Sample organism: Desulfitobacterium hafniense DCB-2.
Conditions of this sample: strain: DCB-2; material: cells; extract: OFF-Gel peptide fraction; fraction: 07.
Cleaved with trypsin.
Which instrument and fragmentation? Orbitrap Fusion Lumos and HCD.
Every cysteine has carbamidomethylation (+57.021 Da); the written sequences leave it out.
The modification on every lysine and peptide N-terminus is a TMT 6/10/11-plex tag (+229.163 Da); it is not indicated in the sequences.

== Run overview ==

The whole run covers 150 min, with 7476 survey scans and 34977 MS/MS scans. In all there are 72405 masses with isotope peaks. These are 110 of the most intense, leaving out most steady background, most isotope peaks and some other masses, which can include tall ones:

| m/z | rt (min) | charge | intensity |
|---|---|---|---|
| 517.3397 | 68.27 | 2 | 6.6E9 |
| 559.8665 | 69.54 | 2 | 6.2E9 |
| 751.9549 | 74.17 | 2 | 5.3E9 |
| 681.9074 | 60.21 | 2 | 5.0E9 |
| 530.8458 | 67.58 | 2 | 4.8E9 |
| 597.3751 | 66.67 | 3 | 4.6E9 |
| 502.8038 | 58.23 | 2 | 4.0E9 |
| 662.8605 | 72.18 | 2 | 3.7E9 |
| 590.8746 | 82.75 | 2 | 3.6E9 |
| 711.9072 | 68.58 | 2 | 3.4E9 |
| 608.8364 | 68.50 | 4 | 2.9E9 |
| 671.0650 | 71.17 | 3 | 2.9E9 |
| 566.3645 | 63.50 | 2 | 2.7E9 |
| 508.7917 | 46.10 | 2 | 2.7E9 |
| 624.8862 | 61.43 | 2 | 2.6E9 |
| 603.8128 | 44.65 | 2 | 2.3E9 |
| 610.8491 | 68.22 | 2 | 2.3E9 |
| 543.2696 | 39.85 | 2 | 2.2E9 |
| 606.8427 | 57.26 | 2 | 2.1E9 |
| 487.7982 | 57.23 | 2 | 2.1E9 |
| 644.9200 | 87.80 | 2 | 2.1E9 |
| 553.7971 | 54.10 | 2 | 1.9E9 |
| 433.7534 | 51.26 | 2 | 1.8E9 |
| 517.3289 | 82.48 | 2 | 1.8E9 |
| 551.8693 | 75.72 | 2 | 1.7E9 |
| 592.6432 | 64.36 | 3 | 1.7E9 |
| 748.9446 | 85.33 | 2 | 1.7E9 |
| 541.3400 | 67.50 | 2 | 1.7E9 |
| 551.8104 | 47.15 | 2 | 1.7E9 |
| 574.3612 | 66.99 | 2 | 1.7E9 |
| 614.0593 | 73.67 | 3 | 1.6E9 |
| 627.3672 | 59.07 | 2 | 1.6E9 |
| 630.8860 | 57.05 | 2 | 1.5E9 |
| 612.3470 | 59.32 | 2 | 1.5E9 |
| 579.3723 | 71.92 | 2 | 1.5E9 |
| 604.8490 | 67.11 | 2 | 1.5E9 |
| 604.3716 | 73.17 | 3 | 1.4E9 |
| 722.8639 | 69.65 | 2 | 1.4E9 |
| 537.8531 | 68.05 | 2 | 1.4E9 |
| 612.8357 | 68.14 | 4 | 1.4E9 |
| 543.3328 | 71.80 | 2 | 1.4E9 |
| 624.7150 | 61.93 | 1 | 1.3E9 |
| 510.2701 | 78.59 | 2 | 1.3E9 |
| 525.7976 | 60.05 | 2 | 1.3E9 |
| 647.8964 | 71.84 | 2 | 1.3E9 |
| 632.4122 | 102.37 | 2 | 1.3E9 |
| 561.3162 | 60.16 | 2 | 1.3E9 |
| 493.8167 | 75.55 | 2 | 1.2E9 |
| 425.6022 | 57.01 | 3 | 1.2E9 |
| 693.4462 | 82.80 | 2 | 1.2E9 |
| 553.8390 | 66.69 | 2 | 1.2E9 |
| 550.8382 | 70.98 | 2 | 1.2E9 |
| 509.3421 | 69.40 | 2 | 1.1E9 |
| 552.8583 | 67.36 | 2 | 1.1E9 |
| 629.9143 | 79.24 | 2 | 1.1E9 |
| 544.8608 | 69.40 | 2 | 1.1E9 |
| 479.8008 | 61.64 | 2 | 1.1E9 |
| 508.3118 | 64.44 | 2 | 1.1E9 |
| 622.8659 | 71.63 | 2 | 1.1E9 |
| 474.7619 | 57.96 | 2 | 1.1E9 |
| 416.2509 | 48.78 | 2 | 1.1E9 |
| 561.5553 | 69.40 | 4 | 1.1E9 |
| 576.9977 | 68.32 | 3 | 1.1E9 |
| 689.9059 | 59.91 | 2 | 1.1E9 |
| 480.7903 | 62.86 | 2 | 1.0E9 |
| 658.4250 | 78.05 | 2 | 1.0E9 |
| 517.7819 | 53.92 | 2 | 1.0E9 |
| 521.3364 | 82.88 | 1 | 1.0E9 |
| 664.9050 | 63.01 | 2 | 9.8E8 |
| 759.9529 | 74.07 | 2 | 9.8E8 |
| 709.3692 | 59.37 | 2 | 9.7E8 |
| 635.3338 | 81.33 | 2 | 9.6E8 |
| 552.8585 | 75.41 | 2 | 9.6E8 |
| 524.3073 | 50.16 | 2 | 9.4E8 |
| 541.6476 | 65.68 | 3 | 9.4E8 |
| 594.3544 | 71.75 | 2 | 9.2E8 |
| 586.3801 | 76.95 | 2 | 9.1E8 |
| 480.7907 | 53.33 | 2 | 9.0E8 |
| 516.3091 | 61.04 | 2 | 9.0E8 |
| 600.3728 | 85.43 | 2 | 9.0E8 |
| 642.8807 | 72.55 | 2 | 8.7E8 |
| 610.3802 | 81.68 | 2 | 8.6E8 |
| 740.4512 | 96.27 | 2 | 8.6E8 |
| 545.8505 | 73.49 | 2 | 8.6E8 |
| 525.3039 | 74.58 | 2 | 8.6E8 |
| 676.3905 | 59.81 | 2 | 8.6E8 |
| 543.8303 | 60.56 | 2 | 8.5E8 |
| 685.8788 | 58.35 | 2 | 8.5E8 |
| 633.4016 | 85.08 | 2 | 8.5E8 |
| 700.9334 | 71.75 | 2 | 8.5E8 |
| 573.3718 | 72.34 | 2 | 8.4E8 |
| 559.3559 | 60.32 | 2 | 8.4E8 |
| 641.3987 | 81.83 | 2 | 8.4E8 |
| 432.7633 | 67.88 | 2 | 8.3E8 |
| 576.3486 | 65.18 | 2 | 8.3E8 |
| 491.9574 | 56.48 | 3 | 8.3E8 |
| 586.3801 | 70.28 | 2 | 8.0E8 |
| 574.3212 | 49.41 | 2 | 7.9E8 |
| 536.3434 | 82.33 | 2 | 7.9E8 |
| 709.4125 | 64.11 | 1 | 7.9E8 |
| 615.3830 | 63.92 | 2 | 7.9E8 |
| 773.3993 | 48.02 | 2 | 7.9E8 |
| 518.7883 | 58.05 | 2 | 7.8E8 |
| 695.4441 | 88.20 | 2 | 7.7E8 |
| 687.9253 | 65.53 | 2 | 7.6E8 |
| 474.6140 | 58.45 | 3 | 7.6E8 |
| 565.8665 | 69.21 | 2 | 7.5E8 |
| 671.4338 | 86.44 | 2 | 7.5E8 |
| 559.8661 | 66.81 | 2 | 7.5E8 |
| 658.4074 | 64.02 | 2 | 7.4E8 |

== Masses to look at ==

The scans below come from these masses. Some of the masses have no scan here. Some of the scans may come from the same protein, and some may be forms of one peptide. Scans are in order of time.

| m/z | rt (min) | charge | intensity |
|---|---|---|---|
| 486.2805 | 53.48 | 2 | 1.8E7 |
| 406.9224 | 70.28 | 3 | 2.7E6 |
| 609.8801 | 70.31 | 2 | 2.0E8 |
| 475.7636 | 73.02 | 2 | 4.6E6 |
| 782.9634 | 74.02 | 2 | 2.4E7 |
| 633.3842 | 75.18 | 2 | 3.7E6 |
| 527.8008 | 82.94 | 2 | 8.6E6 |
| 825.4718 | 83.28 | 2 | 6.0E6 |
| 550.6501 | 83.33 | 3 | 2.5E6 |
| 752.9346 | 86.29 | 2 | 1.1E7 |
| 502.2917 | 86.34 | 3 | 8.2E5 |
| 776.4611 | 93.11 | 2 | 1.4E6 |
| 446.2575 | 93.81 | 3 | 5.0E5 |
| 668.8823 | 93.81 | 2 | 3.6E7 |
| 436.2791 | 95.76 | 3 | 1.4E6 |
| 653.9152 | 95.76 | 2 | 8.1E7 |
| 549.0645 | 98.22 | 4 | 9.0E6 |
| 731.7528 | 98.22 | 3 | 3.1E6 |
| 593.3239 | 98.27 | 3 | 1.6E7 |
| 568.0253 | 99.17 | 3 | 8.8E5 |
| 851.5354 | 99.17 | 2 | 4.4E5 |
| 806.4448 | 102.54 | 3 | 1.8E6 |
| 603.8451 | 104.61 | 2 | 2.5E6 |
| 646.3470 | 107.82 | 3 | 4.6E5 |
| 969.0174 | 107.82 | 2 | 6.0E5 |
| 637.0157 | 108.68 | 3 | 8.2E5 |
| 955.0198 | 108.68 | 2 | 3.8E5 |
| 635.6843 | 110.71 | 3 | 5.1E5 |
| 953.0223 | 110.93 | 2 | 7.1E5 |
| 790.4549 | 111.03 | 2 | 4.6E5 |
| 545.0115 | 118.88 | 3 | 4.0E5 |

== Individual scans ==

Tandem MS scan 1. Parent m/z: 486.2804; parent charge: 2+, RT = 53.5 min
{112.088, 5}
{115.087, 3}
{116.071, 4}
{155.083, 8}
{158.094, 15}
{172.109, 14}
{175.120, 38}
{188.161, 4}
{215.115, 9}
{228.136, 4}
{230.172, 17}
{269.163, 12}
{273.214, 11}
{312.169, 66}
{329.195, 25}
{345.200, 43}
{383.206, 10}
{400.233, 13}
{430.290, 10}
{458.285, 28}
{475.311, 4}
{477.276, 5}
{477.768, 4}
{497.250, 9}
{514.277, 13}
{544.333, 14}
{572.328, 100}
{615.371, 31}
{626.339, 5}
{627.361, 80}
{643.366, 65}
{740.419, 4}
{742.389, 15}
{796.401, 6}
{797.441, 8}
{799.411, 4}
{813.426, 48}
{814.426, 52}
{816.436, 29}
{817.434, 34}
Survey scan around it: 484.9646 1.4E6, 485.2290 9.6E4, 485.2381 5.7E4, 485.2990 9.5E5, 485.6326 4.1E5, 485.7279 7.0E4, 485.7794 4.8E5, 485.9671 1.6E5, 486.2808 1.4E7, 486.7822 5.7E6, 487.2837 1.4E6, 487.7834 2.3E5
Putative peptide: DLNAPGR
Confidence: 0.99
Also possible: n/a
Ion assignments: imm(R-NH3) = 112.088; int. PG = 155.083; y1-NH3 = 158.094; y1 = 175.120; y2-NH3 = 215.115; int. LN = 228.136; whole tag = 230.172; y3-NH3 = 312.169; y3 = 329.195; b1 = 345.200; y4-NH3 = 383.206; y4 = 400.233; a2 = 430.290; b2 = 458.285; precursor-H2O++ = 477.276; precursor-NH3++ = 477.768; y5-NH3 = 497.250; y5 = 514.277; a3 = 544.333; b3 = 572.328; a4 = 615.371; b4-NH3 = 626.339; y6 = 627.361; b4 = 643.366; b5 = 740.419; b6 = 797.441

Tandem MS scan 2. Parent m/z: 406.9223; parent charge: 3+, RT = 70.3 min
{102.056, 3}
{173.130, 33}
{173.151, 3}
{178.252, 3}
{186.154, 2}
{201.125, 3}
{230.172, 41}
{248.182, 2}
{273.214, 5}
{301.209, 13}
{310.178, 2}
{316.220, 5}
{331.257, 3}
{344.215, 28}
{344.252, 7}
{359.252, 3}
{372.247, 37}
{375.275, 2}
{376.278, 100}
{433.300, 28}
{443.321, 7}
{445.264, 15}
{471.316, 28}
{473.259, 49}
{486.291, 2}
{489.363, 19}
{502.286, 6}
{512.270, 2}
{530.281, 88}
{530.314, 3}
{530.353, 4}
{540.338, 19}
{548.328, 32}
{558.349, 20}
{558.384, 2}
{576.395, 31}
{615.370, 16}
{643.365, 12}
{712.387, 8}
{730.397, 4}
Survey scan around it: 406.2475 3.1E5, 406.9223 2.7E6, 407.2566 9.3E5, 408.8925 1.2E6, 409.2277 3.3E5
Putative peptide: NEGISIK
Confidence: 0.99
Also possible: n/a
Ion assignments: imm(E) = 102.056; int. IS-CO = 173.130; int. IS = 201.125; whole tag = 230.172; a1 = 316.220; b1 = 344.215; y1-NH3 = 359.252; y1 = 376.278; a2 = 445.264; b2 = 473.259; y2 = 489.363; a3 = 502.286; b3-H2O = 512.270; b3 = 530.281; y3-H2O = 558.384; y3 = 576.395; a4 = 615.370; b4 = 643.365; b5-H2O = 712.387; b5 = 730.397

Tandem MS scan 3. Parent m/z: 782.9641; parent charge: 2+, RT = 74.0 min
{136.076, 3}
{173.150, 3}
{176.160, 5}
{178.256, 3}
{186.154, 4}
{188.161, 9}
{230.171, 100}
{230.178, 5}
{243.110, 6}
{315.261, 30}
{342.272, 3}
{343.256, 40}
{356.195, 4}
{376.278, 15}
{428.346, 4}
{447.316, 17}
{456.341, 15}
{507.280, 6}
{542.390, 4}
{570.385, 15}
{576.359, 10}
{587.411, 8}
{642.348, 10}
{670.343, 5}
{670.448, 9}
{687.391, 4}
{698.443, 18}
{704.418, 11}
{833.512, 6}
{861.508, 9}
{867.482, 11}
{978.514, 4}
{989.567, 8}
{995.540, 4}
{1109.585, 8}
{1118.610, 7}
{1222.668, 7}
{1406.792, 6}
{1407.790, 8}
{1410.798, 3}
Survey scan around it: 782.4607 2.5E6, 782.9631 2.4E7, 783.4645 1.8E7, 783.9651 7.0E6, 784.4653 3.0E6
Putative peptide: IINQYQEAK
Confidence: 0.99
Also possible: n/a
Ion assignments: imm(Y) = 136.076; whole tag = 230.171; int. NQ = 243.110; a1 = 315.261; b1 = 343.256; int. INQ = 356.195; y1 = 376.278; a2 = 428.346; y2 = 447.316; b2 = 456.341; a3 = 542.390; b3 = 570.385; y3 = 576.359; a4 = 670.448; y4-NH3 = 687.391; b4 = 698.443; y4 = 704.418; a5 = 833.512; b5 = 861.508; y5 = 867.482; y6-NH3 = 978.514; b6 = 989.567; y6 = 995.540; y7 = 1109.585; b7 = 1118.610; y8 = 1222.668

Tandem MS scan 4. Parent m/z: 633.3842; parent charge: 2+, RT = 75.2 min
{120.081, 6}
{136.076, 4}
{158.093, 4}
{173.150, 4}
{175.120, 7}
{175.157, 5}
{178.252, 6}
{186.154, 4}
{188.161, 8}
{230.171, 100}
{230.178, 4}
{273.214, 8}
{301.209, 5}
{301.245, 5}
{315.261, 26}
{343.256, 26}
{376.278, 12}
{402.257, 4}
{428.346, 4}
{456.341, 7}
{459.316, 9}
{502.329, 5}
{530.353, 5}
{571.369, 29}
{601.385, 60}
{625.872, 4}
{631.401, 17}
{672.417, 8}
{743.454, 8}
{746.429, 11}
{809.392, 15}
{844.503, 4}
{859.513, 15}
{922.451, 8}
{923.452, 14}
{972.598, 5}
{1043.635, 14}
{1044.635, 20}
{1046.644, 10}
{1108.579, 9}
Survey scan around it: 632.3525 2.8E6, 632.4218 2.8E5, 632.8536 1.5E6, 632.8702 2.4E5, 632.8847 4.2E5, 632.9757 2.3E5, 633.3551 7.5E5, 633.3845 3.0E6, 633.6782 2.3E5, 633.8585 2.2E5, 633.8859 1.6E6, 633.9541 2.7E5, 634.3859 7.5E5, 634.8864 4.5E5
Putative peptide: ILDTAM(ox)K
Confidence: 0.90
Also possible: n/a
Ion assignments: whole tag = 230.171; a1 = 315.261; b1 = 343.256; y1 = 376.278; a2 = 428.346; b2 = 456.341; y2-CH4SO = 459.316; y3-CH4SO = 530.353; b3 = 571.369; precursor-CH4SO++ = 601.385; y4-CH4SO = 631.401; b4 = 672.417; b5 = 743.454; y5-CH4SO = 746.429; y6-CH4SO = 859.513

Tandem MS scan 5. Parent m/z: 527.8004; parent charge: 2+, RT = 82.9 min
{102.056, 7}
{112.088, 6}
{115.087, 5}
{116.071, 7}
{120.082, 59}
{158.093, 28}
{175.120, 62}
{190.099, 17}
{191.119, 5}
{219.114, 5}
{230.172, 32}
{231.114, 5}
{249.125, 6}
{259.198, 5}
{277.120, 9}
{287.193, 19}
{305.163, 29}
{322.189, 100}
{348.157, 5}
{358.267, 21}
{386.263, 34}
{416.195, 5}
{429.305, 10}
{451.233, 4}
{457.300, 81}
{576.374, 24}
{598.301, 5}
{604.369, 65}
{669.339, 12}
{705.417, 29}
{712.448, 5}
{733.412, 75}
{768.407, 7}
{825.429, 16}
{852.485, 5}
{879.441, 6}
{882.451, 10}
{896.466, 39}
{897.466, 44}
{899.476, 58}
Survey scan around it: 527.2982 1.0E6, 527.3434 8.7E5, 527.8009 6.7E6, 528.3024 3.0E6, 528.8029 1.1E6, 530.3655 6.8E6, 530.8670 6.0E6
Putative peptide: GVAFEFR
Confidence: 0.99
Also possible: n/a
Ion assignments: imm(E) = 102.056; imm(R-NH3) = 112.088; imm(F) = 120.082; y1-NH3 = 158.093; y1 = 175.120; int. AF-CO = 191.119; int. AF = 219.114; whole tag = 230.172; int. FE-CO = 249.125; a1 = 259.198; int. FE = 277.120; b1 = 287.193; y2-NH3 = 305.163; y2 = 322.189; int. AFE = 348.157; a2 = 358.267; b2 = 386.263; a3 = 429.305; y3 = 451.233; b3 = 457.300; a4 = 576.374; y4 = 598.301; b4 = 604.369; y5 = 669.339; a5 = 705.417; b5 = 733.412; y6 = 768.407

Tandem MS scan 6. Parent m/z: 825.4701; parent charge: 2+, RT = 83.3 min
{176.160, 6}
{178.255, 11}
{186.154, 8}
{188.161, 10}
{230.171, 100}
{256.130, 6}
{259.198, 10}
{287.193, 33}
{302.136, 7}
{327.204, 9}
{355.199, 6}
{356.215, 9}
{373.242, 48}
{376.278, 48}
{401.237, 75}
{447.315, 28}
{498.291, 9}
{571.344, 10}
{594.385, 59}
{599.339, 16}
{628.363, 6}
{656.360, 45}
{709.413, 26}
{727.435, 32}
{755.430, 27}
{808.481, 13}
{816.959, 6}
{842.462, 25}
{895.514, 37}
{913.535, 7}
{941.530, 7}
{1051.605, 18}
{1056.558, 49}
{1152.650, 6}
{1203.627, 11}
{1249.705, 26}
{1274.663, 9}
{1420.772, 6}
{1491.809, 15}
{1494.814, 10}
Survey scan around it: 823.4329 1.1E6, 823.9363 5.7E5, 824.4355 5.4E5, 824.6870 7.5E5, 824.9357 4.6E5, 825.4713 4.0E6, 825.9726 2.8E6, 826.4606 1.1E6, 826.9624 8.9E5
Putative peptide: GNPTGVSVDFAK
Confidence: 0.99
Also possible: n/a
Ion assignments: whole tag = 230.171; int. PTG = 256.130; a1 = 259.198; b1 = 287.193; int. SVD = 302.136; int. PTGV = 355.199; a2 = 373.242; y1 = 376.278; b2 = 401.237; y2 = 447.315; b3 = 498.291; a4 = 571.344; y3 = 594.385; b4 = 599.339; a5 = 628.363; b5 = 656.360; y4 = 709.413; a6 = 727.435; b6 = 755.430; y5 = 808.481; precursor-NH3++ = 816.959; b7 = 842.462; y6 = 895.514; a8 = 913.535; b8 = 941.530; y8 = 1051.605; b9 = 1056.558; y9 = 1152.650; b10 = 1203.627; y10 = 1249.705; b11 = 1274.663

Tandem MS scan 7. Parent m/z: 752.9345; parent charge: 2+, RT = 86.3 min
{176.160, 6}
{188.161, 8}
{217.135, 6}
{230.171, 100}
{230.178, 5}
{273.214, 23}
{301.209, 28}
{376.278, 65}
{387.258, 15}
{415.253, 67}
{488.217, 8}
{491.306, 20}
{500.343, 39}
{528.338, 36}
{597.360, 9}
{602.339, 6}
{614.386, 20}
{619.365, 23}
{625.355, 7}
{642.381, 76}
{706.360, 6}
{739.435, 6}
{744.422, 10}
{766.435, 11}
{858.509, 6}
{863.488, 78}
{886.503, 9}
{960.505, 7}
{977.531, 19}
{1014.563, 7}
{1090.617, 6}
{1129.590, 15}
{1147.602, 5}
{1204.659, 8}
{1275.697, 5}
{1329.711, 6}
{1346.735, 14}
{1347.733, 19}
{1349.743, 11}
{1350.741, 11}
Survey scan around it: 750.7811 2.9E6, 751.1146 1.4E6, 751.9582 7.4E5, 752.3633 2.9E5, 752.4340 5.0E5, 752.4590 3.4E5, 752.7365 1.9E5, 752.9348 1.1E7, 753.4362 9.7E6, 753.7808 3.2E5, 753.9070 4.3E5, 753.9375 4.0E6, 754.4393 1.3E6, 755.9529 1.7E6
Putative peptide: ANLNPFQDK
Confidence: 0.99
Also possible: n/a
Ion assignments: whole tag = 230.171; a1 = 273.214; b1 = 301.209; y1 = 376.278; a2 = 387.258; b2 = 415.253; int. PFQD = 488.217; y2 = 491.306; a3 = 500.343; b3 = 528.338; y3-NH3 = 602.339; a4 = 614.386; y3 = 619.365; b4-NH3 = 625.355; b4 = 642.381; b5 = 739.435; precursor-NH3++ = 744.422; y4 = 766.435; a6 = 858.509; y5 = 863.488; b6 = 886.503; y6-NH3 = 960.505; y6 = 977.531; b7 = 1014.563; y7 = 1090.617; b8 = 1129.590; y8 = 1204.659

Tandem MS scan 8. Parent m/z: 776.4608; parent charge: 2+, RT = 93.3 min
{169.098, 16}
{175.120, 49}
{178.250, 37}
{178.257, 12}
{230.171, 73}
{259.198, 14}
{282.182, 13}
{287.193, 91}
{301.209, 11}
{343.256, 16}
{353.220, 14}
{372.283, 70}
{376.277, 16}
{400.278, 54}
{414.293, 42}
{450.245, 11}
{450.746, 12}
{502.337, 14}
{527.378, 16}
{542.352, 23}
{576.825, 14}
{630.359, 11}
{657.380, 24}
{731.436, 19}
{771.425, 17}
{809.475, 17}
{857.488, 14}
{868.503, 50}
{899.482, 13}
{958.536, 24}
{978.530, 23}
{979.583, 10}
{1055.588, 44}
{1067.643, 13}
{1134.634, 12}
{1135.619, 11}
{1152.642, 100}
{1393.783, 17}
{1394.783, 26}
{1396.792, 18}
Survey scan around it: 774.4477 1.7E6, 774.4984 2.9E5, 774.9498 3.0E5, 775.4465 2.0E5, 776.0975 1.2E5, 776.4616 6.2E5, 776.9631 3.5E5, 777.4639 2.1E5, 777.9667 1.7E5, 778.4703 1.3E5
Putative peptide: GLPPTGGLGIGIDR
Confidence: 0.99
Also possible: n/a
Ion assignments: y1 = 175.120; whole tag = 230.171; a1 = 259.198; b1 = 287.193; a2 = 372.283; b2 = 400.278; y12++ = 576.825; y6 = 630.359; b7 = 809.475; y9 = 857.488; y10 = 958.536; b9 = 979.583; y11 = 1055.588; y12-H2O = 1134.634; y12-NH3 = 1135.619; y12 = 1152.642

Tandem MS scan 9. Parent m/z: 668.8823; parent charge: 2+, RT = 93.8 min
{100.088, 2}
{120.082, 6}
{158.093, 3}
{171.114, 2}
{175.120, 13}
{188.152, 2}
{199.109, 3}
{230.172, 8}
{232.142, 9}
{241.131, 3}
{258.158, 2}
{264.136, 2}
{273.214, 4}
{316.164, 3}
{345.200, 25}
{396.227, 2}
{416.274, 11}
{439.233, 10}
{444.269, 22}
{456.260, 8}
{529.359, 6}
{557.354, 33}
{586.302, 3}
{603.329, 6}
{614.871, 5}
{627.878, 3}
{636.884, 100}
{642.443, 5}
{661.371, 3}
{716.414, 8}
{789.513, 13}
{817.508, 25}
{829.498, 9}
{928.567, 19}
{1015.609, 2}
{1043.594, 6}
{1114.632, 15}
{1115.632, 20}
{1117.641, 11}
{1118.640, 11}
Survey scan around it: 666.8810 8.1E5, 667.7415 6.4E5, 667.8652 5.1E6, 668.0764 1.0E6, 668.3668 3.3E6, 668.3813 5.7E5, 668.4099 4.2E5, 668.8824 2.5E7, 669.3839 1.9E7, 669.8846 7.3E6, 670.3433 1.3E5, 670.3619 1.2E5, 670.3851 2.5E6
Putative peptide: DVILFPTM(ox)R
Confidence: 0.98
Also possible: n/a
Ion assignments: imm(F) = 120.082; y1-NH3 = 158.093; y1 = 175.120; whole tag = 230.172; y2-CH4SO = 258.158; b1 = 345.200; a2 = 416.274; b2 = 444.269; y4-CH4SO = 456.260; a3 = 529.359; b3 = 557.354; y5-CH4SO = 603.329; precursor-CH4SO++ = 636.884; y6-CH4SO = 716.414; a5 = 789.513; b5 = 817.508; y7-CH4SO = 829.498; y8-CH4SO = 928.567; b7 = 1015.609

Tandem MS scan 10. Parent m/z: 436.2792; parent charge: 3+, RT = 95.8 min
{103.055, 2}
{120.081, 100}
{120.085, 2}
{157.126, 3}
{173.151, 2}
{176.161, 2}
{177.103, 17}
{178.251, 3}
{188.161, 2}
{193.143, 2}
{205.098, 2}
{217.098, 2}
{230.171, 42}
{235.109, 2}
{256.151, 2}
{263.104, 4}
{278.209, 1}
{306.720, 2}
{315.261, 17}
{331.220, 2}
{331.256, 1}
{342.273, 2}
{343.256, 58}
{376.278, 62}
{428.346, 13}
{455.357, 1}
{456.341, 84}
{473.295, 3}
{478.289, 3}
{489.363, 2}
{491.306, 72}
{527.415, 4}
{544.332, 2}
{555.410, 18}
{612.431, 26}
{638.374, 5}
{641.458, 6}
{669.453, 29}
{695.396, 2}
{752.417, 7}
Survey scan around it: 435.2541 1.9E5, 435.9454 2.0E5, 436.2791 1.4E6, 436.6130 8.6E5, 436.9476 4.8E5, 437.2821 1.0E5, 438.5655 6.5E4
Putative peptide: LIVGGFDK
Confidence: 0.99
Also possible: n/a
Ion assignments: imm(F) = 120.081; int. GF-CO = 177.103; int. GF = 205.098; whole tag = 230.171; int. FD-CO = 235.109; int. FD = 263.104; a1 = 315.261; b1 = 343.256; y1 = 376.278; a2 = 428.346; b2 = 456.341; y2-H2O = 473.295; y2 = 491.306; a3 = 527.415; b3 = 555.410; b4 = 612.431; y3 = 638.374; a5 = 641.458; b5 = 669.453; y4 = 695.396; y5 = 752.417

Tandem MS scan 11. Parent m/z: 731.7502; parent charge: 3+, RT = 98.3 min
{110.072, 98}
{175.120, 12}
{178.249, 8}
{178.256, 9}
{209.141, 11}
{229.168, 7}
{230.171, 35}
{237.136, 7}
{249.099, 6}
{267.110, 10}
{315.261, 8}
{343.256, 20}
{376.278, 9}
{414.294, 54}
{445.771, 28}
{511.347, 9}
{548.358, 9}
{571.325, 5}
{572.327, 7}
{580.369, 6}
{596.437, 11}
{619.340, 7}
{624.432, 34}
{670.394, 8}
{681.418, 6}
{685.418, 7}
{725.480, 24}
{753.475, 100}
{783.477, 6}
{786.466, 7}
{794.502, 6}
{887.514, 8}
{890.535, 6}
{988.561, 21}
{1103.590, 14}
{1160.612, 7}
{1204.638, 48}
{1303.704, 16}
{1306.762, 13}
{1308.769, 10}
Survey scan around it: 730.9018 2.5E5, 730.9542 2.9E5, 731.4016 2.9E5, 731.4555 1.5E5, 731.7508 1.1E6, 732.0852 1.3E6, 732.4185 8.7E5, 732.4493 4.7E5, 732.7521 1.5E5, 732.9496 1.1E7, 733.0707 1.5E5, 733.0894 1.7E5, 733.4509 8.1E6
Putative peptide: LAPLEHVTDTTTHFILR
Confidence: 0.99
Also possible: n/a
Ion assignments: imm(H) = 110.072; y1 = 175.120; int. HV-CO = 209.141; whole tag = 230.171; int. HV = 237.136; int. EH-H2O = 249.099; int. EH = 267.110; a1 = 315.261; b1 = 343.256; b2 = 414.294; b6++ = 445.771; b3 = 511.347; y4 = 548.358; a4 = 596.437; b4 = 624.432; y5 = 685.418; a5 = 725.480; b5 = 753.475; y6 = 786.466; y7 = 887.514; b6 = 890.535; y8 = 988.561; y9 = 1103.590; y10 = 1204.638; y11 = 1303.704

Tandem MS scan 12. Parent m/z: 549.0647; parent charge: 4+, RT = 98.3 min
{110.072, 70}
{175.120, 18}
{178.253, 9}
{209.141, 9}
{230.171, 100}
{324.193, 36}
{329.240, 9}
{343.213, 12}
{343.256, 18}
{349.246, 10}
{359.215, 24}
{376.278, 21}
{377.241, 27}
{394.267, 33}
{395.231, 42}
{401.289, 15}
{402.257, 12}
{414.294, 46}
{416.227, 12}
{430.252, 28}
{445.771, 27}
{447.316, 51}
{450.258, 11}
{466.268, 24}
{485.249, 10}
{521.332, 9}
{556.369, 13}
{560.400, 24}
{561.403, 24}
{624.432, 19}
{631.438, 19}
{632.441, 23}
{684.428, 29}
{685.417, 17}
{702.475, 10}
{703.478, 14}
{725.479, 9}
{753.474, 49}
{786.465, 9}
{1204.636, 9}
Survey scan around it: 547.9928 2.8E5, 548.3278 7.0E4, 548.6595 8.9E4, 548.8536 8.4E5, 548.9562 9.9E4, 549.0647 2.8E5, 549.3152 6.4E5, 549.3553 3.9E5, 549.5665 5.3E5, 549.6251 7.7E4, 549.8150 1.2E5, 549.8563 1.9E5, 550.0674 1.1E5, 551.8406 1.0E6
Same neutral mass as scan 11, at another charge and at about the same time. Recurring here: that scan's b2, b4, b5, b6++, y1, y5, y6 and y10.
Putative peptide: LAPLEHVTDTTTHFILR
Confidence: 0.99
Also possible: n/a
Ion assignments: imm(H) = 110.072; y1 = 175.120; whole tag = 230.171; y5++ = 343.213; b1 = 343.256; y3 = 401.289; b2 = 414.294; b6++ = 445.771; b4 = 624.432; y5 = 685.417; a5 = 725.479; b5 = 753.474; y6 = 786.465; y10 = 1204.636

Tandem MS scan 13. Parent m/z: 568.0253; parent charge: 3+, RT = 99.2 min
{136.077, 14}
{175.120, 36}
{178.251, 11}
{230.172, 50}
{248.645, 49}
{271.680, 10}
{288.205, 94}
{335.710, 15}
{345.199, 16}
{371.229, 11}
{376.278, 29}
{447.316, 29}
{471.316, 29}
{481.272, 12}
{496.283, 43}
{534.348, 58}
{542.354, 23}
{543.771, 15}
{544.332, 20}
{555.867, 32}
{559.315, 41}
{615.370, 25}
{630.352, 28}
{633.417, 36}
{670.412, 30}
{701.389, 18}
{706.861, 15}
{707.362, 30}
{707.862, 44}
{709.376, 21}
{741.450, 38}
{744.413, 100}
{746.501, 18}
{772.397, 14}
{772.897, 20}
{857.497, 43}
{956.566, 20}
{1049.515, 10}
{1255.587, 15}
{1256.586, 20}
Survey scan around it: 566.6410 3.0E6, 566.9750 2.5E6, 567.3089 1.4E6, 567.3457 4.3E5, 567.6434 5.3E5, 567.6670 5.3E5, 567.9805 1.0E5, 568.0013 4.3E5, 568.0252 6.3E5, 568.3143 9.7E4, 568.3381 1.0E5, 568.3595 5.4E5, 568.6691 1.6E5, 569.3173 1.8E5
Putative peptide: SGAVAEIVIVSAK
Confidence: 0.99
Also possible: n/a
Ion assignments: whole tag = 230.172; int. IVSA = 371.229; y1 = 376.278; y2 = 447.316; y7-NH3++ = 471.316; y3 = 534.348; b4 = 544.332; b5 = 615.370; y4 = 633.417; b6 = 744.413; y5 = 746.501; b7 = 857.497; b8 = 956.566

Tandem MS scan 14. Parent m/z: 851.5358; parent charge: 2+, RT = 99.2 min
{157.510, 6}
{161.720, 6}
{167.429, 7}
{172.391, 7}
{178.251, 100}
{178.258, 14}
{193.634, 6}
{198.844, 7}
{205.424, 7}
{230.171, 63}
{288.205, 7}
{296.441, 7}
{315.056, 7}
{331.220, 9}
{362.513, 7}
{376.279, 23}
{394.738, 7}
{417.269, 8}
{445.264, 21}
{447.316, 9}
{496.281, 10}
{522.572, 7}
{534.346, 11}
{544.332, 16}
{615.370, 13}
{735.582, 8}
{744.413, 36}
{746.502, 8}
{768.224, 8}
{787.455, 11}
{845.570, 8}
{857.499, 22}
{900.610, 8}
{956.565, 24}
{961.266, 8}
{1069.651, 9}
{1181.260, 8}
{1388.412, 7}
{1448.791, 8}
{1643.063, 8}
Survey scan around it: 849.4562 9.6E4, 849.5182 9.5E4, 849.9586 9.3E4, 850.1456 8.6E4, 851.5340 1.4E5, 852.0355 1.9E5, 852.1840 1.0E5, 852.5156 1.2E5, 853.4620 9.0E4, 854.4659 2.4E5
Same neutral mass as scan 13, at another charge and at about the same time. Recurring here: that scan's b5, b6, b7, b8, y1, y2, y3 and y5.
Putative peptide: SGAVAEIVIVSAK
Confidence: 0.99
Also possible: n/a
Ion assignments: whole tag = 230.171; y1 = 376.279; a3 = 417.269; b3 = 445.264; y2 = 447.316; y3 = 534.346; b4 = 544.332; b5 = 615.370; b6 = 744.413; y5 = 746.502; y6 = 845.570; b7 = 857.499; b8 = 956.565; b9 = 1069.651

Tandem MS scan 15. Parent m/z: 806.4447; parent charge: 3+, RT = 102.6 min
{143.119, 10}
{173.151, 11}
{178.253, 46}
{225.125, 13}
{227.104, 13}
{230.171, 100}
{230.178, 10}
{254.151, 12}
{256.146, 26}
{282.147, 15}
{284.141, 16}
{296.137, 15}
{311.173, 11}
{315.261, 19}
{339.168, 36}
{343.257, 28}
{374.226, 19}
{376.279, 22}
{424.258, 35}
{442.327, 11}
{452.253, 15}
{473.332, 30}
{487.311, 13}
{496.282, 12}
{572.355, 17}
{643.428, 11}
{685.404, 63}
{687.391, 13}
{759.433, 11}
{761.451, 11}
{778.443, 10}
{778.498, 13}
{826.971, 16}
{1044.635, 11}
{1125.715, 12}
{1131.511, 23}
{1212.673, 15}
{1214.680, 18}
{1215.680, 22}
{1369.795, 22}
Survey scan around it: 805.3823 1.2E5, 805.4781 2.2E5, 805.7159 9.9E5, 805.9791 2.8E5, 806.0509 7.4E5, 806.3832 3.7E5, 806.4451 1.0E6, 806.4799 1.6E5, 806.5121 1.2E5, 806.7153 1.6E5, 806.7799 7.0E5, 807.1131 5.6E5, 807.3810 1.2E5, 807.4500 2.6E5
Putative peptide: no peptide assigned

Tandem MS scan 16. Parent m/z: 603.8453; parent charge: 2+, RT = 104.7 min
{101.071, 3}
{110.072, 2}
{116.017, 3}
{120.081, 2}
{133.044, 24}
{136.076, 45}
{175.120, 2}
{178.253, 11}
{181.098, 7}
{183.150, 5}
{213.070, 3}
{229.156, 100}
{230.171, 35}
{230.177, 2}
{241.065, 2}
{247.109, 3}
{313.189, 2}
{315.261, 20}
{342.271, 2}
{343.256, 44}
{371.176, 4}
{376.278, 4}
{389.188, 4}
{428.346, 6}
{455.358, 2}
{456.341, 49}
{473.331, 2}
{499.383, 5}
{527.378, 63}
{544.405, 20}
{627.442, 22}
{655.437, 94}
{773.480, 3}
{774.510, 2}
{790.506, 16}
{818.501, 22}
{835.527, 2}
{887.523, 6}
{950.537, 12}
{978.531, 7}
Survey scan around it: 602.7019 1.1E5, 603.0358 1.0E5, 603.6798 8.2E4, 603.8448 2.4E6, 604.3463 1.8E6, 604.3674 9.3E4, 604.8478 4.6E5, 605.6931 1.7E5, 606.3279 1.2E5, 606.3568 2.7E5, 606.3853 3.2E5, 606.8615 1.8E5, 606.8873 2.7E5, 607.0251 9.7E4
Putative peptide: IIAQYCPL
Confidence: 0.99
Also possible: n/a
Ion assignments: imm(Q) = 101.071; imm(C(cam)) = 133.044; imm(Y) = 136.076; y2 = 229.156; whole tag = 230.171; int. IAQ = 313.189; a1 = 315.261; b1 = 343.256; y3-H2O = 371.176; y3 = 389.188; a2 = 428.346; b2 = 456.341; a3 = 499.383; b3 = 527.378; a4 = 627.442; b4 = 655.437; a5 = 790.506; b5 = 818.501; a6 = 950.537; b6 = 978.531

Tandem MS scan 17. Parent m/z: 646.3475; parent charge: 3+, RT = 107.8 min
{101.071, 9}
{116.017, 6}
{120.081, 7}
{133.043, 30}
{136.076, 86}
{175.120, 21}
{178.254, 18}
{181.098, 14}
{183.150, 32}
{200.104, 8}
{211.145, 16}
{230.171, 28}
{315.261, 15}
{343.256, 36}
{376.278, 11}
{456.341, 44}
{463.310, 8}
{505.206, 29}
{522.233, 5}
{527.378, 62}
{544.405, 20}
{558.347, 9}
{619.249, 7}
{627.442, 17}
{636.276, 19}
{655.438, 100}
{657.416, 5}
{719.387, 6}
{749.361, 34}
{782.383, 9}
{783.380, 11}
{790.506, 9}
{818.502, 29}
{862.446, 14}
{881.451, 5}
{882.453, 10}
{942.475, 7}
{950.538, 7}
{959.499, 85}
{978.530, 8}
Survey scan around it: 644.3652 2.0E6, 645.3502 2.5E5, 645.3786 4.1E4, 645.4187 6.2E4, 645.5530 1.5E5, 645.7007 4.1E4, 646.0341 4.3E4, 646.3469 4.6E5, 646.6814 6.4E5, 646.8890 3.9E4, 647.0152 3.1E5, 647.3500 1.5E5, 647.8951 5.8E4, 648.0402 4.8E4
Relative to scan 16, the neutral mass is about 730.34 Da heavier. Shared peaks include that scan's b1, b2, b3, b4, b5 and b6. Moved by the same mass: scan 16's y2 to 959.499 (y7 here).
Putative peptide: IIAQYCPLINW(diox)ER
Confidence: 0.90
Also possible: n/a
Ion assignments: imm(Q) = 101.071; imm(C(cam)) = 133.043; imm(Y) = 136.076; y1 = 175.120; int. PL-CO = 183.150; int. AQ = 200.104; int. PL = 211.145; whole tag = 230.171; a1 = 315.261; b1 = 343.256; b2 = 456.341; y3-NH3 = 505.206; y3 = 522.233; b3 = 527.378; y4-NH3 = 619.249; a4 = 627.442; y4 = 636.276; b4 = 655.438; y5 = 749.361; a5 = 790.506; b5 = 818.502; y6 = 862.446; y7-NH3 = 942.475; a6 = 950.538; y7 = 959.499; b6 = 978.530

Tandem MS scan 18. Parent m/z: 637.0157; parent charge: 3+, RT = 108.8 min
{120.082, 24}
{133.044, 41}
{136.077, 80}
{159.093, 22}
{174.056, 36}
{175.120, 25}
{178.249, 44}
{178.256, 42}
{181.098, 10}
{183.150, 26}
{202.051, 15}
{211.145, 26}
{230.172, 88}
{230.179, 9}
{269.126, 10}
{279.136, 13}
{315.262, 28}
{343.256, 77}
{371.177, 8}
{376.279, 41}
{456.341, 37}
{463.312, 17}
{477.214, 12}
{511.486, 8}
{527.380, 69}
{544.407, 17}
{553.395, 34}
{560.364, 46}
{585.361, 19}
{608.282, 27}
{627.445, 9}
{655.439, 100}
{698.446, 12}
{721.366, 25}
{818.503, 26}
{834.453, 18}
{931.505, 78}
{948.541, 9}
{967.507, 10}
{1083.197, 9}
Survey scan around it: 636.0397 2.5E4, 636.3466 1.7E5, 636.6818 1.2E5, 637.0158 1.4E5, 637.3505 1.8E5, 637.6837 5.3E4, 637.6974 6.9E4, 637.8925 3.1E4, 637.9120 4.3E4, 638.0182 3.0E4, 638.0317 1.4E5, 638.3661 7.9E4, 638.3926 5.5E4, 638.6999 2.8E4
Against scan 17, this peptide measures about 28.00 Da lighter. The peaks in common include scan 17's b1, b2, b3, b4, b5 and y1. Shifted by that mass: scan 17's y4 to 608.282, y5 to 721.366, y6 to 834.453, y7 to 931.505.
Putative peptide: IIAQYCPLINW(kyn)ER
Confidence: 0.85
Also possible: n/a
Ion assignments: imm(C(cam)) = 133.044; imm(Y) = 136.077; imm(W) = 159.093; y1 = 175.120; int. PL-CO = 183.150; int. PL = 211.145; whole tag = 230.172; a1 = 315.262; b1 = 343.256; int. CPL = 371.177; b2 = 456.341; y3-NH3 = 477.214; b3 = 527.380; y4 = 608.282; a4 = 627.445; b4 = 655.439; y5 = 721.366; b5 = 818.503; y6 = 834.453; y7 = 931.505

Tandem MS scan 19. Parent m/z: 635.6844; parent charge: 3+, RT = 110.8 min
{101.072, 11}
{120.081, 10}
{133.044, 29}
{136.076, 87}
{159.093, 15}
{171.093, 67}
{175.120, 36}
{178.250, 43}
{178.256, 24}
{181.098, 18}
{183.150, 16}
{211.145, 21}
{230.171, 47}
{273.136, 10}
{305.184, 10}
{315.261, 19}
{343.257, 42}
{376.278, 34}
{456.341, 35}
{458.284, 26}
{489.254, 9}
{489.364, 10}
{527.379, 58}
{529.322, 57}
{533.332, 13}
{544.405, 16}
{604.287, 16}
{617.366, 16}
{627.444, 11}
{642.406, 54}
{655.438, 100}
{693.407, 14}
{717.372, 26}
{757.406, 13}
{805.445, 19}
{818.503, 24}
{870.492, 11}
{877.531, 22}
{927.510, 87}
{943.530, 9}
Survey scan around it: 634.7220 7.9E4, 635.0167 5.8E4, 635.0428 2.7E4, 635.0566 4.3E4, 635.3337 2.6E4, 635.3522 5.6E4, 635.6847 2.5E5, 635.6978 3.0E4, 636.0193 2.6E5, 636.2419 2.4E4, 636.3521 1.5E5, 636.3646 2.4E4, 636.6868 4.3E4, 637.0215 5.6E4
Compared with scan 18, this peptide measures about 3.99 Da lighter. Recurring here: scan 18's b1, b2, b3, b4, b5 and y1. Shifted by that mass: that scan's y4 to 604.287, y5 to 717.372, y7 to 927.510.
Putative peptide: IIAQYCPLINWER
Confidence: 0.99
Also possible: n/a
Ion assignments: imm(Q) = 101.072; imm(C(cam)) = 133.044; imm(Y) = 136.076; imm(W) = 159.093; y1 = 175.120; int. PL-CO = 183.150; int. PL = 211.145; whole tag = 230.171; a1 = 315.261; b1 = 343.257; b2 = 456.341; b3 = 527.379; y4 = 604.287; a4 = 627.444; b4 = 655.438; y5 = 717.372; b5 = 818.503; y7 = 927.510

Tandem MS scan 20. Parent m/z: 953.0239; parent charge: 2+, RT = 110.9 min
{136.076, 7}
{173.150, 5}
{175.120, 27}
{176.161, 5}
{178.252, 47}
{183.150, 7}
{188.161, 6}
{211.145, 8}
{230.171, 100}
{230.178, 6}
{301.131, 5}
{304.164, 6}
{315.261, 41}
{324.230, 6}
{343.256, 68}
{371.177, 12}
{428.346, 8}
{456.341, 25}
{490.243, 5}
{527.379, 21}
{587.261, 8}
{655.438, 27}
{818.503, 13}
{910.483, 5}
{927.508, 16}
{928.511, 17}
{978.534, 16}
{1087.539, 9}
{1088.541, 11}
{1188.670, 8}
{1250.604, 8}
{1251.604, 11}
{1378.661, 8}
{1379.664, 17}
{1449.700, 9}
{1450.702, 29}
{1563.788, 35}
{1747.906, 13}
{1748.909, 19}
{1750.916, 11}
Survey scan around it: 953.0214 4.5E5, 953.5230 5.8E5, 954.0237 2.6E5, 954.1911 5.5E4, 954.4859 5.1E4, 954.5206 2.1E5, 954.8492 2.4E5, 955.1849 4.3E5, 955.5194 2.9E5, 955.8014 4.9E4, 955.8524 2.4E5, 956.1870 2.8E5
Same neutral mass as scan 19, in a different charge state and at about the same time. Recurring here: scan 19's b1, b2, b3, b4, b5, y1 and y7.
Putative peptide: IIAQYCPLINWER
Confidence: 0.99
Also possible: n/a
Ion assignments: imm(Y) = 136.076; y1 = 175.120; int. PL-CO = 183.150; int. PL = 211.145; whole tag = 230.171; int. NW = 301.131; y2 = 304.164; a1 = 315.261; int. PLI = 324.230; b1 = 343.256; int. CPL = 371.177; a2 = 428.346; b2 = 456.341; y3 = 490.243; b3 = 527.379; y4-NH3 = 587.261; b4 = 655.438; b5 = 818.503; y7-NH3 = 910.483; y7 = 927.508; y7 M+1 = 928.511; b6 = 978.534; y8 = 1087.539; y8 M+1 = 1088.541; b8 = 1188.670; y9 = 1250.604; y9 M+1 = 1251.604; y10 = 1378.661; y11 = 1449.700

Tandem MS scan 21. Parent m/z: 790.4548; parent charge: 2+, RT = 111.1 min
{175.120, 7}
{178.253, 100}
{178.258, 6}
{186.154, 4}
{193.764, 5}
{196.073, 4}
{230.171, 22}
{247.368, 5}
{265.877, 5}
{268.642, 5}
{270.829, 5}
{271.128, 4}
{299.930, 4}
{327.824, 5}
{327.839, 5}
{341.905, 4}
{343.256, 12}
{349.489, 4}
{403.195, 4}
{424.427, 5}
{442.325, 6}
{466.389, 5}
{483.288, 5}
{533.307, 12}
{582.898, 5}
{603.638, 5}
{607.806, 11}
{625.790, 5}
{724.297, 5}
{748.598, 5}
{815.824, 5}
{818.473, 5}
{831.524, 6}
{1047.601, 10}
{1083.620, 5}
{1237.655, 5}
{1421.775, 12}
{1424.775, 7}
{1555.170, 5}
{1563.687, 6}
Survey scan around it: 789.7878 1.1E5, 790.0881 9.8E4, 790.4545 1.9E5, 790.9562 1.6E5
Putative peptide: LVM(diox)LLTDSASIR
Confidence: 0.40
Also possible: n/a
Ion assignments: y1 = 175.120; whole tag = 230.171; b1 = 343.256; b2 = 442.325; y5 = 533.307; b5 = 831.524; b7 = 1047.601; y11 = 1237.655

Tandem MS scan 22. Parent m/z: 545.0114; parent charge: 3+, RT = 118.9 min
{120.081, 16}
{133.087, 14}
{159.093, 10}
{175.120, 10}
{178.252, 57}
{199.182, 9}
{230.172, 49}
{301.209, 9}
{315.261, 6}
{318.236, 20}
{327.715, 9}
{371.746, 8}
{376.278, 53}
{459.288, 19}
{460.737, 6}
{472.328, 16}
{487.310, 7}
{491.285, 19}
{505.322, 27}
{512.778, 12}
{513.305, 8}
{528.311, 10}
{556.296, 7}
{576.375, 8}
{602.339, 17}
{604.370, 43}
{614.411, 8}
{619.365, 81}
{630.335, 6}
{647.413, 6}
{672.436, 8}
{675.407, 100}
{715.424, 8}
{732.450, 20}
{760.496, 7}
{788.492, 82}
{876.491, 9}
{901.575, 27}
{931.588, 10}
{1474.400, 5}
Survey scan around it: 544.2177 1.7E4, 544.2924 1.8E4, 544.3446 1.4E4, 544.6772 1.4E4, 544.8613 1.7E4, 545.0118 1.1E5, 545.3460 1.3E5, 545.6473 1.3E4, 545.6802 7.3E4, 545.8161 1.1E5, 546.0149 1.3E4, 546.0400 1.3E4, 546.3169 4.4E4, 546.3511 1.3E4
Putative peptide: AW(kyn)LALLINEK
Confidence: 0.90
Also possible: n/a
Ion assignments: imm(W) = 159.093; whole tag = 230.172; b1 = 301.209; y1 = 376.278; y2-H2O = 487.310; b2 = 491.285; y2 = 505.322; a3 = 576.375; y3-NH3 = 602.339; b3 = 604.370; y3 = 619.365; a4 = 647.413; b4 = 675.407; y4-NH3 = 715.424; y4 = 732.450; a5 = 760.496; b5 = 788.492; b6 = 901.575

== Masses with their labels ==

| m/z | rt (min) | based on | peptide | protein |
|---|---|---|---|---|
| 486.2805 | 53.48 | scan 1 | DLNAPGR | Extracellular solute-binding protein family 3 (B8FRQ2) |
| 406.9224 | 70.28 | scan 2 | NEGISIK | lysS |
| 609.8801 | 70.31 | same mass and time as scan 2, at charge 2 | NEGISIK | lysS |
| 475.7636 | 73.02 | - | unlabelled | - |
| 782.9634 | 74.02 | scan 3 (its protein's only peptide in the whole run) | IINQYQEAK | Transcriptional regulator, LysR family (B8G0Z2) (rests on one peptide) |
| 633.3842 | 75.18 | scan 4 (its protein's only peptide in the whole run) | ILDTAM(ox)K | Transcriptional regulator, TetR family (B8G2B8) (rests on one peptide) |
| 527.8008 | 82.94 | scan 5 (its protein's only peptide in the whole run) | GVAFEFR | Cytochrome d ubiquinol oxidase, subunit II (B8G249) (rests on one peptide) |
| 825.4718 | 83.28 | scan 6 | GNPTGVSVDFAK | Extracellular solute-binding protein family 3 (B8FRQ2) |
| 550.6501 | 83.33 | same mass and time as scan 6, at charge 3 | GNPTGVSVDFAK | Extracellular solute-binding protein family 3 (B8FRQ2) |
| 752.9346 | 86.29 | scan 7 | ANLNPFQDK | Extracellular solute-binding protein family 3 (B8FRQ2) |
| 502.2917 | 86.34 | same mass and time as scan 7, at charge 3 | ANLNPFQDK | Extracellular solute-binding protein family 3 (B8FRQ2) |
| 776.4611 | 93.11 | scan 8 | GLPPTGGLGIGIDR | lysS |
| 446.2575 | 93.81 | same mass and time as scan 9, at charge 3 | DVILFPTM(ox)R | lysS |
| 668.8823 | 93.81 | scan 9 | DVILFPTM(ox)R | lysS |
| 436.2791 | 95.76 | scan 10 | LIVGGFDK | lysS |
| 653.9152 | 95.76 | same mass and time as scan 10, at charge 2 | LIVGGFDK | lysS |
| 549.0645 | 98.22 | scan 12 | LAPLEHVTDTTTHFILR | Transcriptional regulator, AsnC family (B8FTJ8) |
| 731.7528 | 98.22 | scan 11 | LAPLEHVTDTTTHFILR | Transcriptional regulator, AsnC family (B8FTJ8) |
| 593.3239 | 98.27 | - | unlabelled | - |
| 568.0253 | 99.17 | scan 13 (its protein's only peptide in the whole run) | SGAVAEIVIVSAK | ispD (rests on one peptide) |
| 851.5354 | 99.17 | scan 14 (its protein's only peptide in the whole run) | SGAVAEIVIVSAK | ispD (rests on one peptide) |
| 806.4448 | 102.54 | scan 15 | unlabelled | - |
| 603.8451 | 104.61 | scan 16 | IIAQYCPL | Transcriptional regulator, AsnC family (B8FTJ8) |
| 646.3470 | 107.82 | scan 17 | IIAQYCPLINW(diox)ER | Transcriptional regulator, AsnC family (B8FTJ8) |
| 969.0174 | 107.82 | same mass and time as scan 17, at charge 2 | IIAQYCPLINW(diox)ER | Transcriptional regulator, AsnC family (B8FTJ8) |
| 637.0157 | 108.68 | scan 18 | IIAQYCPLINW(kyn)ER | Transcriptional regulator, AsnC family (B8FTJ8) |
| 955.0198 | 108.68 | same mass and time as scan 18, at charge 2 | IIAQYCPLINW(kyn)ER | Transcriptional regulator, AsnC family (B8FTJ8) |
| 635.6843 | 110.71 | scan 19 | IIAQYCPLINWER | Transcriptional regulator, AsnC family (B8FTJ8) |
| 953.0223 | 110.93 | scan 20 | IIAQYCPLINWER | Transcriptional regulator, AsnC family (B8FTJ8) |
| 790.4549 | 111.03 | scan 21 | LVM(diox)LLTDSASIR (only a guess) | lysS, if the peptide is right |
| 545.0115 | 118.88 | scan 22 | AW(kyn)LALLINEK | Extracellular solute-binding protein family 3 (B8FRQ2) |

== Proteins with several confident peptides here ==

- Scans 1, 6, 7 and 22: 4 peptides of Extracellular solute-binding protein family 3 (Dhaf_3796, B8FRQ2). These scans cover residues 63-74, 129-138, 146-152 and 216-224 of its 281 residues.
- Scans 2, 8, 9 and 10: 4 peptides of Lysine--tRNA ligase (lysS, B8FZE8). These scans cover residues 229-236, 246-252, 449-462 and 475-483 of its 488 residues. Scan 21 may belong here too.
- Scans 11, 12, 16, 17, 18, 19 and 20: 3 peptides of Transcriptional regulator, AsnC family (Dhaf_2404, B8FTJ8). These scans cover residues 47-59 and 126-142 of its 165 residues.